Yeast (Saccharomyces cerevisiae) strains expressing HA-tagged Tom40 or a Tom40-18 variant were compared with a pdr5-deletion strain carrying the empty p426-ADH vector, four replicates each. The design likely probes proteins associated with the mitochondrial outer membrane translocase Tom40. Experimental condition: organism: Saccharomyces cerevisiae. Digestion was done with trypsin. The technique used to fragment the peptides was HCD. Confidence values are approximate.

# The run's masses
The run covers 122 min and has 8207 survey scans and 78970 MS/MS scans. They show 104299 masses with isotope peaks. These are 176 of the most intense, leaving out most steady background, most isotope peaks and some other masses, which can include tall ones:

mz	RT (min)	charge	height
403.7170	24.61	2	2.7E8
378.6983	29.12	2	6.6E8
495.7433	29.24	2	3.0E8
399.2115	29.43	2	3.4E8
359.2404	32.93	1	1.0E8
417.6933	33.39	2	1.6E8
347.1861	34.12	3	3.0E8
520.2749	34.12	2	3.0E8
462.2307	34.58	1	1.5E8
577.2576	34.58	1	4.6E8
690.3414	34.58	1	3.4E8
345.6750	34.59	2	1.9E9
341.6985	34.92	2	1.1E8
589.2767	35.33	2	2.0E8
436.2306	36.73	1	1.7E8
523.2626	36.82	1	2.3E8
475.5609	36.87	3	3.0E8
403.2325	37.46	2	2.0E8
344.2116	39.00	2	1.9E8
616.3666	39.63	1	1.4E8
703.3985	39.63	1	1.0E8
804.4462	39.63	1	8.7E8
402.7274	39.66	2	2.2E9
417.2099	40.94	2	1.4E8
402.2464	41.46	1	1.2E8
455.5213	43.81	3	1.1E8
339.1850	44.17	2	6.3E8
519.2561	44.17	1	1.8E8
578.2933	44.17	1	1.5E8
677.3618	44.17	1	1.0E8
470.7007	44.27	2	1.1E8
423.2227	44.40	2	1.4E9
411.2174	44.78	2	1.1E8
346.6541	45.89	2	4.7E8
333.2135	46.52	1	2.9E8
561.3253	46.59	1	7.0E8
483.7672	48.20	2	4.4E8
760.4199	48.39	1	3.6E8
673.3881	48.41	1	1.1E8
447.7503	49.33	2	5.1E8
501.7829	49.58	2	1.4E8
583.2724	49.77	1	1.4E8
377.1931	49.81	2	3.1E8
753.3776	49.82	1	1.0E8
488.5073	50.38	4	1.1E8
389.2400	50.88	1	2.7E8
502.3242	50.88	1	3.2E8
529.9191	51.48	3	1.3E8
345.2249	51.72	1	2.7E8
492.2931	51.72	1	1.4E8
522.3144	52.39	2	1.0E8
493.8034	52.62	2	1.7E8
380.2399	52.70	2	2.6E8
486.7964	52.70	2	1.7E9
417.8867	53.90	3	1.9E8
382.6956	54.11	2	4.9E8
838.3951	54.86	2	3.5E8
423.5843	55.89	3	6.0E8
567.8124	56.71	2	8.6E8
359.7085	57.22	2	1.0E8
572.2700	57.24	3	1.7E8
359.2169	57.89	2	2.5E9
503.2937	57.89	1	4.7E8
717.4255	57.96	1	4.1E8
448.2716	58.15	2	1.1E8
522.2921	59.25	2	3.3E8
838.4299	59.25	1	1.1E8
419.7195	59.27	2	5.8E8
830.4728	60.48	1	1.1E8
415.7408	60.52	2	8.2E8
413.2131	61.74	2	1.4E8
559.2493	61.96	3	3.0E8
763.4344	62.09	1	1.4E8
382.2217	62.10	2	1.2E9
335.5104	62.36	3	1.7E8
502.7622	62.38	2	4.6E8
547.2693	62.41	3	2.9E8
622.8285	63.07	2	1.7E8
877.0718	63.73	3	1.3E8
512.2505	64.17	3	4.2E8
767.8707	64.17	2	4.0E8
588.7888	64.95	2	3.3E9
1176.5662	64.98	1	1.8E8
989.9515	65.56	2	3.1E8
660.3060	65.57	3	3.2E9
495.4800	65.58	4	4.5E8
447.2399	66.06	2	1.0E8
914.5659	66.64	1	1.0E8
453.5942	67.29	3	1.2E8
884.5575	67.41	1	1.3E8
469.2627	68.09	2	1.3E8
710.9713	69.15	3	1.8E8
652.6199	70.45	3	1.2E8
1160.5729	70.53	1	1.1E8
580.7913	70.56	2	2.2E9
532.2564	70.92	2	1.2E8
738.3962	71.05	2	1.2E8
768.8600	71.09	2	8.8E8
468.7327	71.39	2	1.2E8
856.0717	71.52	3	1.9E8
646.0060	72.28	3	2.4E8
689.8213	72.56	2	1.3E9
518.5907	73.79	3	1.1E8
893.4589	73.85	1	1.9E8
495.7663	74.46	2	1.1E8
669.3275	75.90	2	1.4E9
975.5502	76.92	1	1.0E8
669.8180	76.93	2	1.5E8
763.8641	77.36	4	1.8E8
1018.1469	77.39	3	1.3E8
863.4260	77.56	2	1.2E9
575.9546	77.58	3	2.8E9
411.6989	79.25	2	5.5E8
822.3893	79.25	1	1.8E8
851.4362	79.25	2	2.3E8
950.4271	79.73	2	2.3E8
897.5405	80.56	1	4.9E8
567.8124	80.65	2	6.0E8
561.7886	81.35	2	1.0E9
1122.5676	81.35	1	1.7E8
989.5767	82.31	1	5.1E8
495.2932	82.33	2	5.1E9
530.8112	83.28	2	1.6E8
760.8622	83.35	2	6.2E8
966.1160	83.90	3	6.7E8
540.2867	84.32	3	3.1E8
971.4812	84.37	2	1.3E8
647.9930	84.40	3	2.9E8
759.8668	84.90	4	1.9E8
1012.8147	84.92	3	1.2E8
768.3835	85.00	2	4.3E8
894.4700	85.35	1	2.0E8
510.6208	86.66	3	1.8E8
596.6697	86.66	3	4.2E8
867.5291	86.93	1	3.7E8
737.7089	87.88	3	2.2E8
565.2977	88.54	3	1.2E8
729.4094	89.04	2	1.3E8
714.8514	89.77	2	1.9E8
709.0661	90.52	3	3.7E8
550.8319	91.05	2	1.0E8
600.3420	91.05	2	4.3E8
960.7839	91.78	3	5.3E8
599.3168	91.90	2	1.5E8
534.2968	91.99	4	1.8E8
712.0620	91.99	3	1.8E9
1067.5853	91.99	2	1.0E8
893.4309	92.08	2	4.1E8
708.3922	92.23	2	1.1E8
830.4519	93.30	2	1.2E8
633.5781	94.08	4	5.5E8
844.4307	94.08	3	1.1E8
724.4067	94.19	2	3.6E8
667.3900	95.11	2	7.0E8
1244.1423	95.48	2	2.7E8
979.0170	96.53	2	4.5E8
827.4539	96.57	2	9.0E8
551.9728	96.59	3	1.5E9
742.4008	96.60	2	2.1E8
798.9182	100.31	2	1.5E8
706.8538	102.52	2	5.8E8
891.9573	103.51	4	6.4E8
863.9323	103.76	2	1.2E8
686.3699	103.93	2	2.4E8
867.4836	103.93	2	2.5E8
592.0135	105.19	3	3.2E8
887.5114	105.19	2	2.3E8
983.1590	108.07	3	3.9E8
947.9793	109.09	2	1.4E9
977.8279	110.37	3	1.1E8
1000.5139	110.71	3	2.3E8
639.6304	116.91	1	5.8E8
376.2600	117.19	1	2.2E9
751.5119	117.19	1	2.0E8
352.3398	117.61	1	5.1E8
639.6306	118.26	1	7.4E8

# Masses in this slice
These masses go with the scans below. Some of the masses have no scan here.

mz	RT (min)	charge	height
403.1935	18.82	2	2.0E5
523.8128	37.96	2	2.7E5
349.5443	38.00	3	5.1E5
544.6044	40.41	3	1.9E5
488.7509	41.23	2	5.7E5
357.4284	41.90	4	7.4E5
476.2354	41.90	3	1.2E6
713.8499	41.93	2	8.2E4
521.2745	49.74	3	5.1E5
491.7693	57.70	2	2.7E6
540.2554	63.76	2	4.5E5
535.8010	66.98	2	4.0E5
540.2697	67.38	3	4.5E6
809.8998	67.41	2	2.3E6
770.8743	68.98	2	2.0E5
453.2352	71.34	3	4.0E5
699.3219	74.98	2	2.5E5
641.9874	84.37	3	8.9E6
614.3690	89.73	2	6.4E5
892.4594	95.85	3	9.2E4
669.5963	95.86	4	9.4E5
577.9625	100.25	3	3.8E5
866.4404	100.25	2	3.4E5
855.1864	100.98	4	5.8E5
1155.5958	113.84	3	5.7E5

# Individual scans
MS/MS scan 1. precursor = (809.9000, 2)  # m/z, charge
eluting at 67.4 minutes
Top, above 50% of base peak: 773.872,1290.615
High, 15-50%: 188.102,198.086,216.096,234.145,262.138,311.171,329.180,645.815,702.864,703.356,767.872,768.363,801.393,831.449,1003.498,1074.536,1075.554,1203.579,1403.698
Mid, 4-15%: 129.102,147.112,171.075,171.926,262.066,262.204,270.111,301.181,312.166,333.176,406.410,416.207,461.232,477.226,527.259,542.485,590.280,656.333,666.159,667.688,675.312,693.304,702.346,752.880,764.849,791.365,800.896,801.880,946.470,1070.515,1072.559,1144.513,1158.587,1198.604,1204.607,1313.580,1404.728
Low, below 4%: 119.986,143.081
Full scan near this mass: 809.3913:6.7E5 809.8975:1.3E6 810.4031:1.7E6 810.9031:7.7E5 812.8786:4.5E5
Proposed peptides:
  NTISEAGDKLEQADK, probability 0.99
Fragment annotation:
y12	1290.615
b2	216.096
y10	1074.536
y9	1003.498
a2	188.102
y11	1203.579
b3-H2O	311.171
y12^2	645.815
y7	831.449
b2-H2O	198.086
parent-NH3^2	801.393
y13	1403.698
y2	262.138
b3	329.180
y6	703.356
y3	333.176
y14^2	752.880
y13^2	702.346
y1	147.112
y4	461.232
y1-H2O	129.102
parent-H2O^2	800.896
y8	946.470
y5	590.280
a3	301.181
b4	416.207

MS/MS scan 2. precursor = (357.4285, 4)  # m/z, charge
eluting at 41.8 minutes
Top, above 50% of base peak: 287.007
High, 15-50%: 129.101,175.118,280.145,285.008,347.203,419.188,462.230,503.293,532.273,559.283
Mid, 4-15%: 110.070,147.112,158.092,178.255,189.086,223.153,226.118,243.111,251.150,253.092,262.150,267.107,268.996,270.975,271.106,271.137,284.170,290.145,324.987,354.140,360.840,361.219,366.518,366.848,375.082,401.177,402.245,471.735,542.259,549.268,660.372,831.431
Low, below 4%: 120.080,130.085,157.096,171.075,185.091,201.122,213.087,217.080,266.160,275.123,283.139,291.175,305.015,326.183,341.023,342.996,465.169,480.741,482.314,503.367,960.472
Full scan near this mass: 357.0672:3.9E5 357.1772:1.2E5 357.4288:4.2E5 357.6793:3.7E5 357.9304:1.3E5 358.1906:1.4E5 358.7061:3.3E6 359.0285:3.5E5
Proposed peptides:
  ITDHEGNKIEDR, probability 0.99
Fragment annotation:
y3	419.188
y1	175.118
y4	532.273
y2	290.145
imm H	110.070
int TDH	354.140
y9^2	549.268
y7	831.431
y9^3	366.518
y3-H2O	401.177
y1-NH3	158.092
y5	660.372
y8-H2O^2	471.735
y8	960.472
y8^2	480.741

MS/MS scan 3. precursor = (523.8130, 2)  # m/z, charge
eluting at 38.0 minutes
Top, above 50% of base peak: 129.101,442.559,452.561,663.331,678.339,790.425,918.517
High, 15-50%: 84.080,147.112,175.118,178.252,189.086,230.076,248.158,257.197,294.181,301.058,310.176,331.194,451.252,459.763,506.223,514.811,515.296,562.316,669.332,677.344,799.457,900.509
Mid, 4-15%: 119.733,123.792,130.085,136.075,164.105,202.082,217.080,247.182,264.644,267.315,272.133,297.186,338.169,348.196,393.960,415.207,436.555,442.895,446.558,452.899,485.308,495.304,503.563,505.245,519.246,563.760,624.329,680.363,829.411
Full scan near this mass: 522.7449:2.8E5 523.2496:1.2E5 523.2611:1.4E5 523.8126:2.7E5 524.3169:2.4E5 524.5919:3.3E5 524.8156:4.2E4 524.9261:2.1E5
Proposed peptides:
  KKLDSNITK, probability 0.99
Fragment annotation:
y7	790.425
y1-H2O	129.101
y8	918.517
parent-NH3^2	515.296
imm K-NH3	84.080
y1	147.112
y2	248.158
y8^2	459.763
y5	562.316
y6	677.344
b2	257.197
b8	900.509
parent-H2O^2	514.811
b7	799.457
y8-NH3^2	451.252
y1-NH3	130.085
b4	485.308

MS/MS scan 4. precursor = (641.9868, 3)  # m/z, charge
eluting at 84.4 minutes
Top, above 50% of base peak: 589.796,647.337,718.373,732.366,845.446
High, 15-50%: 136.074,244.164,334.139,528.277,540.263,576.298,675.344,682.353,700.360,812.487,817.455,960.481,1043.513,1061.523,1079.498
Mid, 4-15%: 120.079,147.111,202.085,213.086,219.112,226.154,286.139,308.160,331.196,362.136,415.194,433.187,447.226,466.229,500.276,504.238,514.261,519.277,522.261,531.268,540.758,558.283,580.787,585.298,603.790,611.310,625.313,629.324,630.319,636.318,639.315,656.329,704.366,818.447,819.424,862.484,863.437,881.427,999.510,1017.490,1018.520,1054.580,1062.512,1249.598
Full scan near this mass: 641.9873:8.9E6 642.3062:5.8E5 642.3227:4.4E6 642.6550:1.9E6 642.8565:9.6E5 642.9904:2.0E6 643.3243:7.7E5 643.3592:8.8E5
Proposed peptides:
  REEIFGLDT[Dehydrated]YAAGSTSPK, probability 0.70
  anything else, probability 0.30
Fragment annotation:
b6	732.366
y8	718.373
b7	845.446
y7	647.337
b4	528.277
b5	675.344
y6	576.298
y2	244.164
y11	1079.498
b8	960.481
imm Y	136.074
a7	817.455
y11^2	540.263
b9	1043.513
y8-H2O	700.360
y7-H2O	629.324
b3	415.194
imm F	120.079
y3	331.196
b10^2	603.790
b11^2	639.315
y6-H2O	558.283
y7-NH3	630.319
y13	1249.598
y2-H2O	226.154
b9^2	522.261
int DT[Dehydrated]Y	362.136
y9-H2O	863.437
parent-NH3^3	636.318
int EIFG	447.226
y9	881.427
int GLD	286.139
y5	519.277
y13^2	625.313
y1	147.111

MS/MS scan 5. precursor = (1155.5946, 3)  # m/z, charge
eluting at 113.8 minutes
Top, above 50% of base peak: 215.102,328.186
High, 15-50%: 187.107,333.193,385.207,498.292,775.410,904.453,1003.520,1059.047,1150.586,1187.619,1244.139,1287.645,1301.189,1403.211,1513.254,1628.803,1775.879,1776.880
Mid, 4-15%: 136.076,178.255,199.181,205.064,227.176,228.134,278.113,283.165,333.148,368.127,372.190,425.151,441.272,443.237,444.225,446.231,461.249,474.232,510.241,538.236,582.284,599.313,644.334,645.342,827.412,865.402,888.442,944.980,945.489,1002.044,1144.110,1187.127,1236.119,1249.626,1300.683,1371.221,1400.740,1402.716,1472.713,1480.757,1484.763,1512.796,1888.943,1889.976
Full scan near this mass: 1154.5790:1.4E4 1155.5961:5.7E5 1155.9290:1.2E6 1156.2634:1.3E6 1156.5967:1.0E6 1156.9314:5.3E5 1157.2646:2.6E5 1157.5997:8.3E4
Proposed peptides:
  DVLLGYGM[Oxidation]INSGINIIFNNIHFVESNLQWK, probability 0.99
Fragment annotation:
b2	215.102
b3	328.186
y10	1287.645
a2	187.107
y2	333.193
y9	1150.586
y14 isotope	1776.880
y7	904.453
y8	1003.520
y24^2 isotope	1403.211
y14	1775.879
y6	775.410
y21^2	1244.139
y20^2 isotope	1187.619
y22^2 isotope	1301.189
b5	498.292
y13	1628.803
y14^2	888.442
y15	1888.943
int GYGM[Oxidation]	425.151
int GYG	278.113
y3	461.249
y3-NH3	444.225
y15^2 isotope	945.489
int LL-CO	199.181
y11	1400.740
int LL	227.176
int INSG	372.190
y20^2	1187.127
y24^2	1402.716
int IN	228.134
int GM[Oxidation]	205.064
y3-H2O	443.237
b8	865.402
imm Y	136.076
int YGM[Oxidation]	368.127
b15-CH4SO	1512.796
y10^2	644.334
y15^2	944.980
y22^2	1300.683
b4	441.272

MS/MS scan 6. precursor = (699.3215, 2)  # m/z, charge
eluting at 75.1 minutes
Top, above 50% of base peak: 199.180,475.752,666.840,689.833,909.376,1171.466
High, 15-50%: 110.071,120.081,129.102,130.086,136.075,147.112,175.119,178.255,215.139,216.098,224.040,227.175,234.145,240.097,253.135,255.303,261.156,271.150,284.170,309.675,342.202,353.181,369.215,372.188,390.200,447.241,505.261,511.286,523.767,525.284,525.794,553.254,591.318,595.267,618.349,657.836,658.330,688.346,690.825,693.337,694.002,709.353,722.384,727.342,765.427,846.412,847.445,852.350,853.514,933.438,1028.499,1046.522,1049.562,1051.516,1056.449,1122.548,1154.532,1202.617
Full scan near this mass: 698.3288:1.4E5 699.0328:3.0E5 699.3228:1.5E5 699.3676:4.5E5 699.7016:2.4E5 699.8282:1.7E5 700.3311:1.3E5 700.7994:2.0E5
Proposed peptides:
  IIDFGSSC[+71.0371]EEAR, probability 0.90
Fragment annotation:
y10	1171.466
a2	199.180
y8	909.376
y9	1056.449
b3	342.202
b2	227.175
y7	852.350
imm F	120.081
y1	175.119
Probable second peptide in the scan: NRPHLFQGVISHGVYQDK/3 at m/z 699.03, with y1 147.112, b2 271.150, y3 390.200, b4 505.261, b5 618.349, y6 709.353, y7 846.412, y8 933.438, y9 1046.522, b9 1049.562, y11 1202.617

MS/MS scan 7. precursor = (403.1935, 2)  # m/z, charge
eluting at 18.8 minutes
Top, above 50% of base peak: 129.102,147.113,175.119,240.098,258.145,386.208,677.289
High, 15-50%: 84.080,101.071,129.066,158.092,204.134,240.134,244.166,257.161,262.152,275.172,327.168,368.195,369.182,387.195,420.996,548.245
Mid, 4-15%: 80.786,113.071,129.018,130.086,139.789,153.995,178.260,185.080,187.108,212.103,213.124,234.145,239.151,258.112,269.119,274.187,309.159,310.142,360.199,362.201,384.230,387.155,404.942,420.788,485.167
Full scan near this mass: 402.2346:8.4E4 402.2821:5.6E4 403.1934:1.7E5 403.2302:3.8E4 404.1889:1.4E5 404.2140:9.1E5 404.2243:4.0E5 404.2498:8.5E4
Proposed peptides:
  KEGNDSR, probability 0.85
  anything else, probability 0.15
Fragment annotation:
y1	175.119
b2	258.145
y6	677.289
imm K-NH3	84.080
y2	262.152
y5	548.245
b2-H2O	240.134
y1-NH3	158.092

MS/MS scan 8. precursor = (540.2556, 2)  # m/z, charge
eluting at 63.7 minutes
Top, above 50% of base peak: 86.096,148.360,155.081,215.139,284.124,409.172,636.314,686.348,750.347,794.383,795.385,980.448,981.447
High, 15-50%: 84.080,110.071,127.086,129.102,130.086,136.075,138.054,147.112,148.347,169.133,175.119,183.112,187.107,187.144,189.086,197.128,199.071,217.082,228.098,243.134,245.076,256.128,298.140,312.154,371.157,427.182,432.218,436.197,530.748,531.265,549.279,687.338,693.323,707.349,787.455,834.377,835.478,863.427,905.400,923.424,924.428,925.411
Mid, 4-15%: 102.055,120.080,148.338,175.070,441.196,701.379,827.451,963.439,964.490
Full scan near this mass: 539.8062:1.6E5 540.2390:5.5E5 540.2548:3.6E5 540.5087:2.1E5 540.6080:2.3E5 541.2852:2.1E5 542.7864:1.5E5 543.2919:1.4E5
Proposed peptides:
  DTLGM[Oxidation]EEIR, probability 0.99
Fragment annotation:
imm L/I	86.096
y6	750.347
y6-CH4SO	686.348
y1	175.119
b2	217.082
y7	863.427
b8	905.400
b2-H2O	199.071
a2	189.086
y5	693.323
y7^2	432.218
b3-H2O	312.154
y8	964.490
imm E	102.055

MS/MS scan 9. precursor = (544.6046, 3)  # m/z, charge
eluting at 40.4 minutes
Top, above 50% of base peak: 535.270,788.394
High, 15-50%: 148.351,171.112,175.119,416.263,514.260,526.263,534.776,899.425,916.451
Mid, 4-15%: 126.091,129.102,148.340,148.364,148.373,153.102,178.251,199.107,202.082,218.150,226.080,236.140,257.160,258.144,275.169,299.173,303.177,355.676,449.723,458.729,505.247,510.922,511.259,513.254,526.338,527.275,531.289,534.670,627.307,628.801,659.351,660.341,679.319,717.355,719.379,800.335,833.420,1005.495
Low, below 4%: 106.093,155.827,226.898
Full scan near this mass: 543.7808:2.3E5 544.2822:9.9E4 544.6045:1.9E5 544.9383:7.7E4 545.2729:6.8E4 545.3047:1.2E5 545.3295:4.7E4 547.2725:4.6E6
Proposed peptides:
  TPNSNLTANSNKDQK, probability 0.90
Fragment annotation:
a2	171.112
y12^2	660.341
y1-H2O	129.102
y14^3 isotope	511.259
y2-NH3	258.144
y13^2	717.355
y2	275.169
b13^2	679.319
y14^3	510.922
y7	833.420
y6	719.379
b6	627.307
y9	1005.495
b2	199.107
y2-H2O	257.160

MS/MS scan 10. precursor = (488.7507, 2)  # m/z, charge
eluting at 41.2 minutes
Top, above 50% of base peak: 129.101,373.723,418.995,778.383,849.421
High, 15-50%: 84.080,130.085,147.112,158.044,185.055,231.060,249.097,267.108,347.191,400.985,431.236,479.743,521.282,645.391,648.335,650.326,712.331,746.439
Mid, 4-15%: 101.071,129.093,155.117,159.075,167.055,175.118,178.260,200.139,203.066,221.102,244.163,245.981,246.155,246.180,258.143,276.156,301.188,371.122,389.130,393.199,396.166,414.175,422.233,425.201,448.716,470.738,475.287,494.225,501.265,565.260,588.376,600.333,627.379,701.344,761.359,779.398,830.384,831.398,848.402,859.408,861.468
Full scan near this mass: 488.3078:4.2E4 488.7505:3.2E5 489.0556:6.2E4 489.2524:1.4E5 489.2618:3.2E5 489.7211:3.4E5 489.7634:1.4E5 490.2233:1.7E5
Proposed peptides:
  N[Deamidated]DTGLKAEK, probability 0.99
Fragment annotation:
y1-H2O	129.101
y7^2	373.723
y7	746.439
y1	147.112
parent-H2O^2	479.743
imm K-NH3	84.080
y6	645.391
b2	231.060
y8^2	431.236
y1-NH3	130.085
y3	347.191
b8	830.384
y4	475.287
y8-H2O^2	422.233
a2	203.066
b7	701.344
y2-H2O	258.143
y5	588.376
y8	861.468
y2	276.156
b4	389.130
y6-H2O	627.379
b4-H2O	371.122

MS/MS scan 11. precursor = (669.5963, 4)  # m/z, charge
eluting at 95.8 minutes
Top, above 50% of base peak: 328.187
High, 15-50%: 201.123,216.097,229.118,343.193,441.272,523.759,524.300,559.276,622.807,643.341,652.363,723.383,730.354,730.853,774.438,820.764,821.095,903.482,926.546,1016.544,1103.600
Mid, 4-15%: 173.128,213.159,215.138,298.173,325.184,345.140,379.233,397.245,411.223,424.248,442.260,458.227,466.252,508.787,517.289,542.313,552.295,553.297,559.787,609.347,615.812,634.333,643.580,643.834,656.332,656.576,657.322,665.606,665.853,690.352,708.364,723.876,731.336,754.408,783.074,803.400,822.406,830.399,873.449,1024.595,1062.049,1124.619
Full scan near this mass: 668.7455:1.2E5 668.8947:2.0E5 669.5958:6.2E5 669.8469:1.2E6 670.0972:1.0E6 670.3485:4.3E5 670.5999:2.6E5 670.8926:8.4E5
Proposed peptides:
  SQLSHHLQDALNDLSIEEKEQLK, probability 0.99
Fragment annotation:
b13^2 isotope	730.853
b13^2	730.354
y21^3 isotope	821.095
b2	216.097
y7	903.482
y9	1103.600
b10^2	559.276
y8	1016.544
y21^3	820.764
y6	774.438
b9^2	523.759
y12^2	723.383
b15^2	830.399
y9^2	552.295
y20^3	783.074
b11^2	615.812
y18^3	708.364
y4	517.289
y18^2	1062.049
y8^2	508.787
b7	803.400

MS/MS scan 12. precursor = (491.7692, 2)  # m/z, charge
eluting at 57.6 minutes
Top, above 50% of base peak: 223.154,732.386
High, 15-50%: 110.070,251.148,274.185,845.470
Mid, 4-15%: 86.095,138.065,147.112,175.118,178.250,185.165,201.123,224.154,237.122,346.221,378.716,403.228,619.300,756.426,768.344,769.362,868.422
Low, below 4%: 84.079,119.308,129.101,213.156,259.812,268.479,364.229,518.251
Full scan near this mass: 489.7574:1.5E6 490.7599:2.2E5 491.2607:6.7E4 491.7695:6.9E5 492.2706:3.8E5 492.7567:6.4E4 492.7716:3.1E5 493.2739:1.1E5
Proposed peptides:
  HILTDEVR, probability 0.99
Fragment annotation:
y6	732.386
a2	223.154
b2	251.148
y7	845.470
imm H	110.070
y2	274.185
y5	619.300
imm L/I	86.095
b3-H2O	346.221
y3	403.228
y1	175.118
y4	518.251
b3	364.229

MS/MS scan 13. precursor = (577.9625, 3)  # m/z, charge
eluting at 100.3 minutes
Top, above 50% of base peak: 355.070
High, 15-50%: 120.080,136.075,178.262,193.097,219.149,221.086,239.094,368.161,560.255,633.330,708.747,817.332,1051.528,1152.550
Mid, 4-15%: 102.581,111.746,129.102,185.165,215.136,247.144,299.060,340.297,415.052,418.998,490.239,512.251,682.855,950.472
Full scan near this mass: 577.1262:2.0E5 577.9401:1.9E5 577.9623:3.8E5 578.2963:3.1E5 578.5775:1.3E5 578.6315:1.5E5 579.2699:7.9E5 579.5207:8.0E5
Proposed peptides:
  GYFVLTTNYLHEFK, probability 0.90
Fragment annotation:
a2	193.097
imm F	120.080
imm Y	136.075
y9	1152.550
y10^2	633.330
b3	368.161
y8	1051.528
y11^2	682.855
y7	950.472
y1-H2O	129.102

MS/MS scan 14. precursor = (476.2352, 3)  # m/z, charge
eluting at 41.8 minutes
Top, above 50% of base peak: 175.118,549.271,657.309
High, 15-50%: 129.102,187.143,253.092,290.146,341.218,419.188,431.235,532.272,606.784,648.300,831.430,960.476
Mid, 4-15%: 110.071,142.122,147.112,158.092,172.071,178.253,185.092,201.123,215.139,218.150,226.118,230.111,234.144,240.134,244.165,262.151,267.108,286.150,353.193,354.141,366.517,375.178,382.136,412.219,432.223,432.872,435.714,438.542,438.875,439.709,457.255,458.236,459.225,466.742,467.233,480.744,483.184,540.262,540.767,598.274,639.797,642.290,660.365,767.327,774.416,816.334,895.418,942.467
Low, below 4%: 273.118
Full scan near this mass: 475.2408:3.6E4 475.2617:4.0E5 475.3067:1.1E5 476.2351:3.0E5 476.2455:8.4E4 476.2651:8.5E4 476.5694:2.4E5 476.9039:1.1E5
Same neutral mass as scan 2, at another charge and at about the same time. The peaks in common include scan 2's y3, y4, y5, y7, y8, y8^2, y9^2 and y9^3.
Proposed peptides:
  ITDHEGNKIEDR, probability 0.99
Fragment annotation:
y11^2	657.309
y9^2	549.271
y1	175.118
y3	419.188
y10^2	606.784
y7	831.430
y4	532.272
y11-H2O^2	648.300
y2	290.146
y8	960.476
int DH	253.092
a2	187.143
y10-NH3^2	598.274
y11^3 isotope	438.875
y11^3	438.542
b4	467.233
int TDH	354.141
b2	215.139
int HE	267.108
y9^3	366.517
imm H	110.071
y1-NH3	158.092
int DHE	382.136
y5	660.365
y9-H2O^2	540.262
b8	895.418
y8^2	480.744
int TDHE	483.184
int GN	172.071
b7	767.327
y6	774.416
y8-H2O	942.467
b8-NH3^2	439.709
y2-NH3	273.118

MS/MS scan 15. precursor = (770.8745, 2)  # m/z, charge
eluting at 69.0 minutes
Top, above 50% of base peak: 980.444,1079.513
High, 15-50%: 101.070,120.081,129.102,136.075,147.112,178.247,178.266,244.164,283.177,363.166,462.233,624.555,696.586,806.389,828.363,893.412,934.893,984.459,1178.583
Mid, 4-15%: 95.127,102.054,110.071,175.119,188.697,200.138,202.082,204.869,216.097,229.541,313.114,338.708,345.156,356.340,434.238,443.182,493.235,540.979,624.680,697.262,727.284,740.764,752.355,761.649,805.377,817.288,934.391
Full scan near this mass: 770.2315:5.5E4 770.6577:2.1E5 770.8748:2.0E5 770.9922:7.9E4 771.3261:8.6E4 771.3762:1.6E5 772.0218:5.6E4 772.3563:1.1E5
Proposed peptides:
  FSQVVSSC[+71.0371]ETLNR, probability 0.90
Fragment annotation:
y8	980.444
y9	1079.513
y10	1178.583
y7	893.412
b3	363.166
b4	462.233
imm F	120.081
imm Q	101.070
y6	806.389
b3-H2O	345.156
y1	175.119
a4	434.238
int SQ	216.097
imm E	102.054

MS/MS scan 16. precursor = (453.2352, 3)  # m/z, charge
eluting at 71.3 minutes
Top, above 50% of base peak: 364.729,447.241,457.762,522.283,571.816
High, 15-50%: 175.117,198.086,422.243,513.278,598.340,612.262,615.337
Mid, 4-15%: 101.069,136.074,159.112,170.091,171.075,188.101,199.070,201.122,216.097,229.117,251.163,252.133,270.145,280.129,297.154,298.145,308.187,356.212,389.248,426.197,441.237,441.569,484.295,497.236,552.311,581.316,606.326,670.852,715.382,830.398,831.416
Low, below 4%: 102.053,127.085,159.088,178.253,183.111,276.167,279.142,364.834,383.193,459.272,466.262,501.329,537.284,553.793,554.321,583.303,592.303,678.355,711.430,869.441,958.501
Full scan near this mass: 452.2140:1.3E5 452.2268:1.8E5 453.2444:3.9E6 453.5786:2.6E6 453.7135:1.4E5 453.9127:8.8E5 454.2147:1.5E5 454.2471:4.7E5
Proposed peptides:
  VWNKDYYITR, probability 0.90
Fragment annotation:
y1	175.117
y6	830.398
imm Y	136.074
y3	389.248
y5	715.382
y4	552.311
y7	958.501
y2	276.167
b9^2	592.303

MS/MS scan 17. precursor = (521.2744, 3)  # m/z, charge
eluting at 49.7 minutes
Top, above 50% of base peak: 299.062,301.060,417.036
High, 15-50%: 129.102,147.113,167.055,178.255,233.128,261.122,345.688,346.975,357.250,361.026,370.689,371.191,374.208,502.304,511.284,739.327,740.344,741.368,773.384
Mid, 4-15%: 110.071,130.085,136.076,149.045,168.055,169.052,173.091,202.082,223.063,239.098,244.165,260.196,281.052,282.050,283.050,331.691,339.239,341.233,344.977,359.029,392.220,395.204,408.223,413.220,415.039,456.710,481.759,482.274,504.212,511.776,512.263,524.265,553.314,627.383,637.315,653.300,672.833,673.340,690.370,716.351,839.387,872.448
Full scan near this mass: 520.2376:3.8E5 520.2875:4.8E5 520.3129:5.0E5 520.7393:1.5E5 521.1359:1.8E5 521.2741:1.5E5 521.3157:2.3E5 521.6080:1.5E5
Proposed peptides:
  RPLDAHVGPSENAAK, probability 0.99
Fragment annotation:
b6^2	345.688
y8	773.384
y1-H2O	129.102
b4-NH3^2	233.128
y1	147.113
b5	553.314
b6	690.370
y7	716.351
y9	872.448
imm H	110.071
b12^2	637.315
b4	482.274
b6-NH3	673.340
b13^2	672.833
y1-NH3	130.085

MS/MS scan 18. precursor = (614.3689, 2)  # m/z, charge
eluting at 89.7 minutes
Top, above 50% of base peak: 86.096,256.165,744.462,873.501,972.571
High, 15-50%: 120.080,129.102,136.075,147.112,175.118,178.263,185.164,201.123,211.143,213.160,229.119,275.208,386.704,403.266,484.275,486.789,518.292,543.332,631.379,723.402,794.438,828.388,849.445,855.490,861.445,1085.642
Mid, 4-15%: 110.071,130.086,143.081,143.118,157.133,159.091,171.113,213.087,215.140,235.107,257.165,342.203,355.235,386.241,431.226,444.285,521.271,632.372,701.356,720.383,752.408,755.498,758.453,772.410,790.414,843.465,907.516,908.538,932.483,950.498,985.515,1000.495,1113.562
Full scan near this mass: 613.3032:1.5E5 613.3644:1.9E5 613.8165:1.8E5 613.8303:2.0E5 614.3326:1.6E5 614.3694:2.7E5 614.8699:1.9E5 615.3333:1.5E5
Proposed peptides:
  AAIVEIIDQKK, probability 0.99
Fragment annotation:
y7	873.501
y8	972.571
b3	256.165
imm L/I	86.096
y6	744.462
y5	631.379
y9^2	543.332
y8^2	486.789
y1-H2O	129.102
int VE-CO	201.123
y1	147.112
int IV-CO	185.164
int VE	229.119
b5	484.275
y4	518.292
y3	403.266
y7-H2O	855.490
y2	275.208
int IV	213.160
b4	355.235
int IVE	342.203
y1-NH3	130.086
y3-NH3	386.241
b2	143.081

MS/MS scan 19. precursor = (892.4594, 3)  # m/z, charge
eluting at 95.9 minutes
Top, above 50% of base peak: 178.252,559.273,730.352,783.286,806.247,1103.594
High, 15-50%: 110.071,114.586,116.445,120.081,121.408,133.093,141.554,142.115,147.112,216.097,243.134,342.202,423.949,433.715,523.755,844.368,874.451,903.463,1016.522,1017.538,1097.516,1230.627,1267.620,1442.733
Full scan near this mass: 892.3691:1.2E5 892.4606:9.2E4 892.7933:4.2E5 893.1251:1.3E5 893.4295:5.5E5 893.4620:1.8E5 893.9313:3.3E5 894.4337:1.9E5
The same neutral mass as scan 11, at another charge and at about the same time. Recurring here: scan 11's b2, b9^2, b10^2, b13^2, y7 and y9.
Proposed peptides:
  SQLSHHLQDALNDLSIEEKEQLK, probability 0.90
Fragment annotation:
b13^2	730.352
b10^2	559.273
y9	1103.594
b11	1230.627
y7	903.463
b9^2	523.755
b2	216.097
imm H	110.071
y1	147.112

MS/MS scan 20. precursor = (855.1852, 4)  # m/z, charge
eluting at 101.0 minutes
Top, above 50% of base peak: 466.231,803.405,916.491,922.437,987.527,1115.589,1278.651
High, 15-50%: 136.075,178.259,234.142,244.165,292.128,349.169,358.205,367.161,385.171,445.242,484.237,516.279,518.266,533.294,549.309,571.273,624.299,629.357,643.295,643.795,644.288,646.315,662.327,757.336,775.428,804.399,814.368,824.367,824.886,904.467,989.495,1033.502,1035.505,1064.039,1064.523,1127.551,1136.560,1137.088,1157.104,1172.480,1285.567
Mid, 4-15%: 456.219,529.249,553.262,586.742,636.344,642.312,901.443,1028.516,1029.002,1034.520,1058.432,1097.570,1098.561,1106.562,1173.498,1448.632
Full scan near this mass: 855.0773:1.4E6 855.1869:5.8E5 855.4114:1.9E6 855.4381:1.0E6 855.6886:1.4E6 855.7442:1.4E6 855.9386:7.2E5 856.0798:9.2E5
Proposed peptides:
  AVQHISGDGGLANAAAIAHPSFVSIEEIEAIDSK, probability 0.90
Fragment annotation:
b10	922.437
y9	1033.502
y8	904.467
b11	1035.505
y3	349.169
y6	662.327
y5	533.294
b14^2	646.315
y7	775.428
b5	549.309
b24-H2O^2	1127.551
b24^2	1136.560
b11^2	518.266
y20^2	1064.039
y2	234.142
y19^2	1028.516
b22-H2O^2	1034.520
b12	1106.562
b6	636.344

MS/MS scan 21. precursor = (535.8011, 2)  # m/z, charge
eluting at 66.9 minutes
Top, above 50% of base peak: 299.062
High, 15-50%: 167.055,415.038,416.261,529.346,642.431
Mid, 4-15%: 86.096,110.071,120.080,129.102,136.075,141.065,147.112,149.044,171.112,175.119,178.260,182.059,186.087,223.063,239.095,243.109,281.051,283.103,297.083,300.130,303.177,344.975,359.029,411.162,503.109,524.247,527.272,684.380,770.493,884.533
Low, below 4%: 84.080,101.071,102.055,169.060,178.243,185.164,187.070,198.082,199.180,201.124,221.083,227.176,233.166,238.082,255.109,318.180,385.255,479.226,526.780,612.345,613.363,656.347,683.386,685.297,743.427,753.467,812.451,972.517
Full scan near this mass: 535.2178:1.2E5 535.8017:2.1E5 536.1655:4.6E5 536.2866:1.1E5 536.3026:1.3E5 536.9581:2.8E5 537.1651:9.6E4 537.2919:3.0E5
Proposed peptides:
  EGGGQIILQR, probability 0.99
Fragment annotation:
y4	529.346
y3	416.261
y5	642.431
b5-H2O	411.162
y1	175.119
imm L/I	86.096
int GGGQ	300.130
y2	303.177
b4-H2O	283.103
b6-H2O	524.247
y6	770.493
int GGQ	243.109
y8	884.533
imm Q	101.071
b2	187.070
b2-H2O	169.060
y6-NH3	753.467
a1	102.055

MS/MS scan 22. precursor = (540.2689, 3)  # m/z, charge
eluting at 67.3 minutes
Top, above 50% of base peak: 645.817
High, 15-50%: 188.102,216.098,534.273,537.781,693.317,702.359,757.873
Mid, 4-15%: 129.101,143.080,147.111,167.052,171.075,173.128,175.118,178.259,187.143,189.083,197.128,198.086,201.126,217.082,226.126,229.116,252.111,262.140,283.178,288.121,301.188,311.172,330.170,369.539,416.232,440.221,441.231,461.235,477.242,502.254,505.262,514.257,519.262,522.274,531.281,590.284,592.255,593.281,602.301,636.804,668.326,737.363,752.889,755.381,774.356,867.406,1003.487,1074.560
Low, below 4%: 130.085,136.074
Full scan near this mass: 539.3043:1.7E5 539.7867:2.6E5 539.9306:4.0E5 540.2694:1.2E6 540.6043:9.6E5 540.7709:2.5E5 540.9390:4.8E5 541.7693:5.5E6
The same neutral mass as scan 1, in a different charge state and at about the same time. The peaks in common include that scan's y2, y4, y5, y9, y10, y12^2, y13^2 and y14^2.
Proposed peptides:
  NTISEAGDKLEQADK, probability 0.99
Fragment annotation:
y12^2	645.817
y13^2	702.359
y10^2	537.781
b2	216.098
a2	188.102
parent-H2O^3	534.273
y1	147.111
y11^2	602.301
y10	1074.560
y9^2	502.254
y11-H2O^2	593.281
y9	1003.487
y5	590.284
y14^2	752.889
b2-H2O	198.086
int SE	217.082
y4	461.235
int IS-CO	173.128
y12-H2O^2	636.804
a3	301.188
int IS	201.126
b3-H2O	311.172
y2	262.140
y7^2	416.232
int SEA	288.121
int ISE	330.170
y1-NH3	130.085

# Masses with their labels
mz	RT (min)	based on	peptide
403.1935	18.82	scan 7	KEGNDSR
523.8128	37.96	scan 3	KKLDSNITK
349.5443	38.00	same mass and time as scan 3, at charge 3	KKLDSNITK
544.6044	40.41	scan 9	TPNSNLTANSNKDQK
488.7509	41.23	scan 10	N[Deamidated]DTGLKAEK
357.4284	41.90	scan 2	ITDHEGNKIEDR
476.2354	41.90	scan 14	ITDHEGNKIEDR
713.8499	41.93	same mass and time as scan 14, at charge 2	ITDHEGNKIEDR
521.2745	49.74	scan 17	RPLDAHVGPSENAAK
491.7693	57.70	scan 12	HILTDEVR
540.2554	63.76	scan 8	DTLGM[Oxidation]EEIR
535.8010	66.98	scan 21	EGGGQIILQR
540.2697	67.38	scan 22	NTISEAGDKLEQADK
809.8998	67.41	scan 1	NTISEAGDKLEQADK
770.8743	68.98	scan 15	FSQVVSSC[+71.0371]ETLNR
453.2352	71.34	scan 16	VWNKDYYITR
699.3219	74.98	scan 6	IIDFGSSC[+71.0371]EEAR
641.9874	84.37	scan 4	REEIFGLDT[Dehydrated]YAAGSTSPK (uncertain)
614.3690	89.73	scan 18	AAIVEIIDQKK
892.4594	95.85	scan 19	SQLSHHLQDALNDLSIEEKEQLK
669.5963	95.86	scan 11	SQLSHHLQDALNDLSIEEKEQLK
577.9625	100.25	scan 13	GYFVLTTNYLHEFK
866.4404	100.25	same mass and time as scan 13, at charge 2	GYFVLTTNYLHEFK
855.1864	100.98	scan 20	AVQHISGDGGLANAAAIAHPSFVSIEEIEAIDSK
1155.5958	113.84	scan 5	DVLLGYGM[Oxidation]INSGINIIFNNIHFVESNLQWK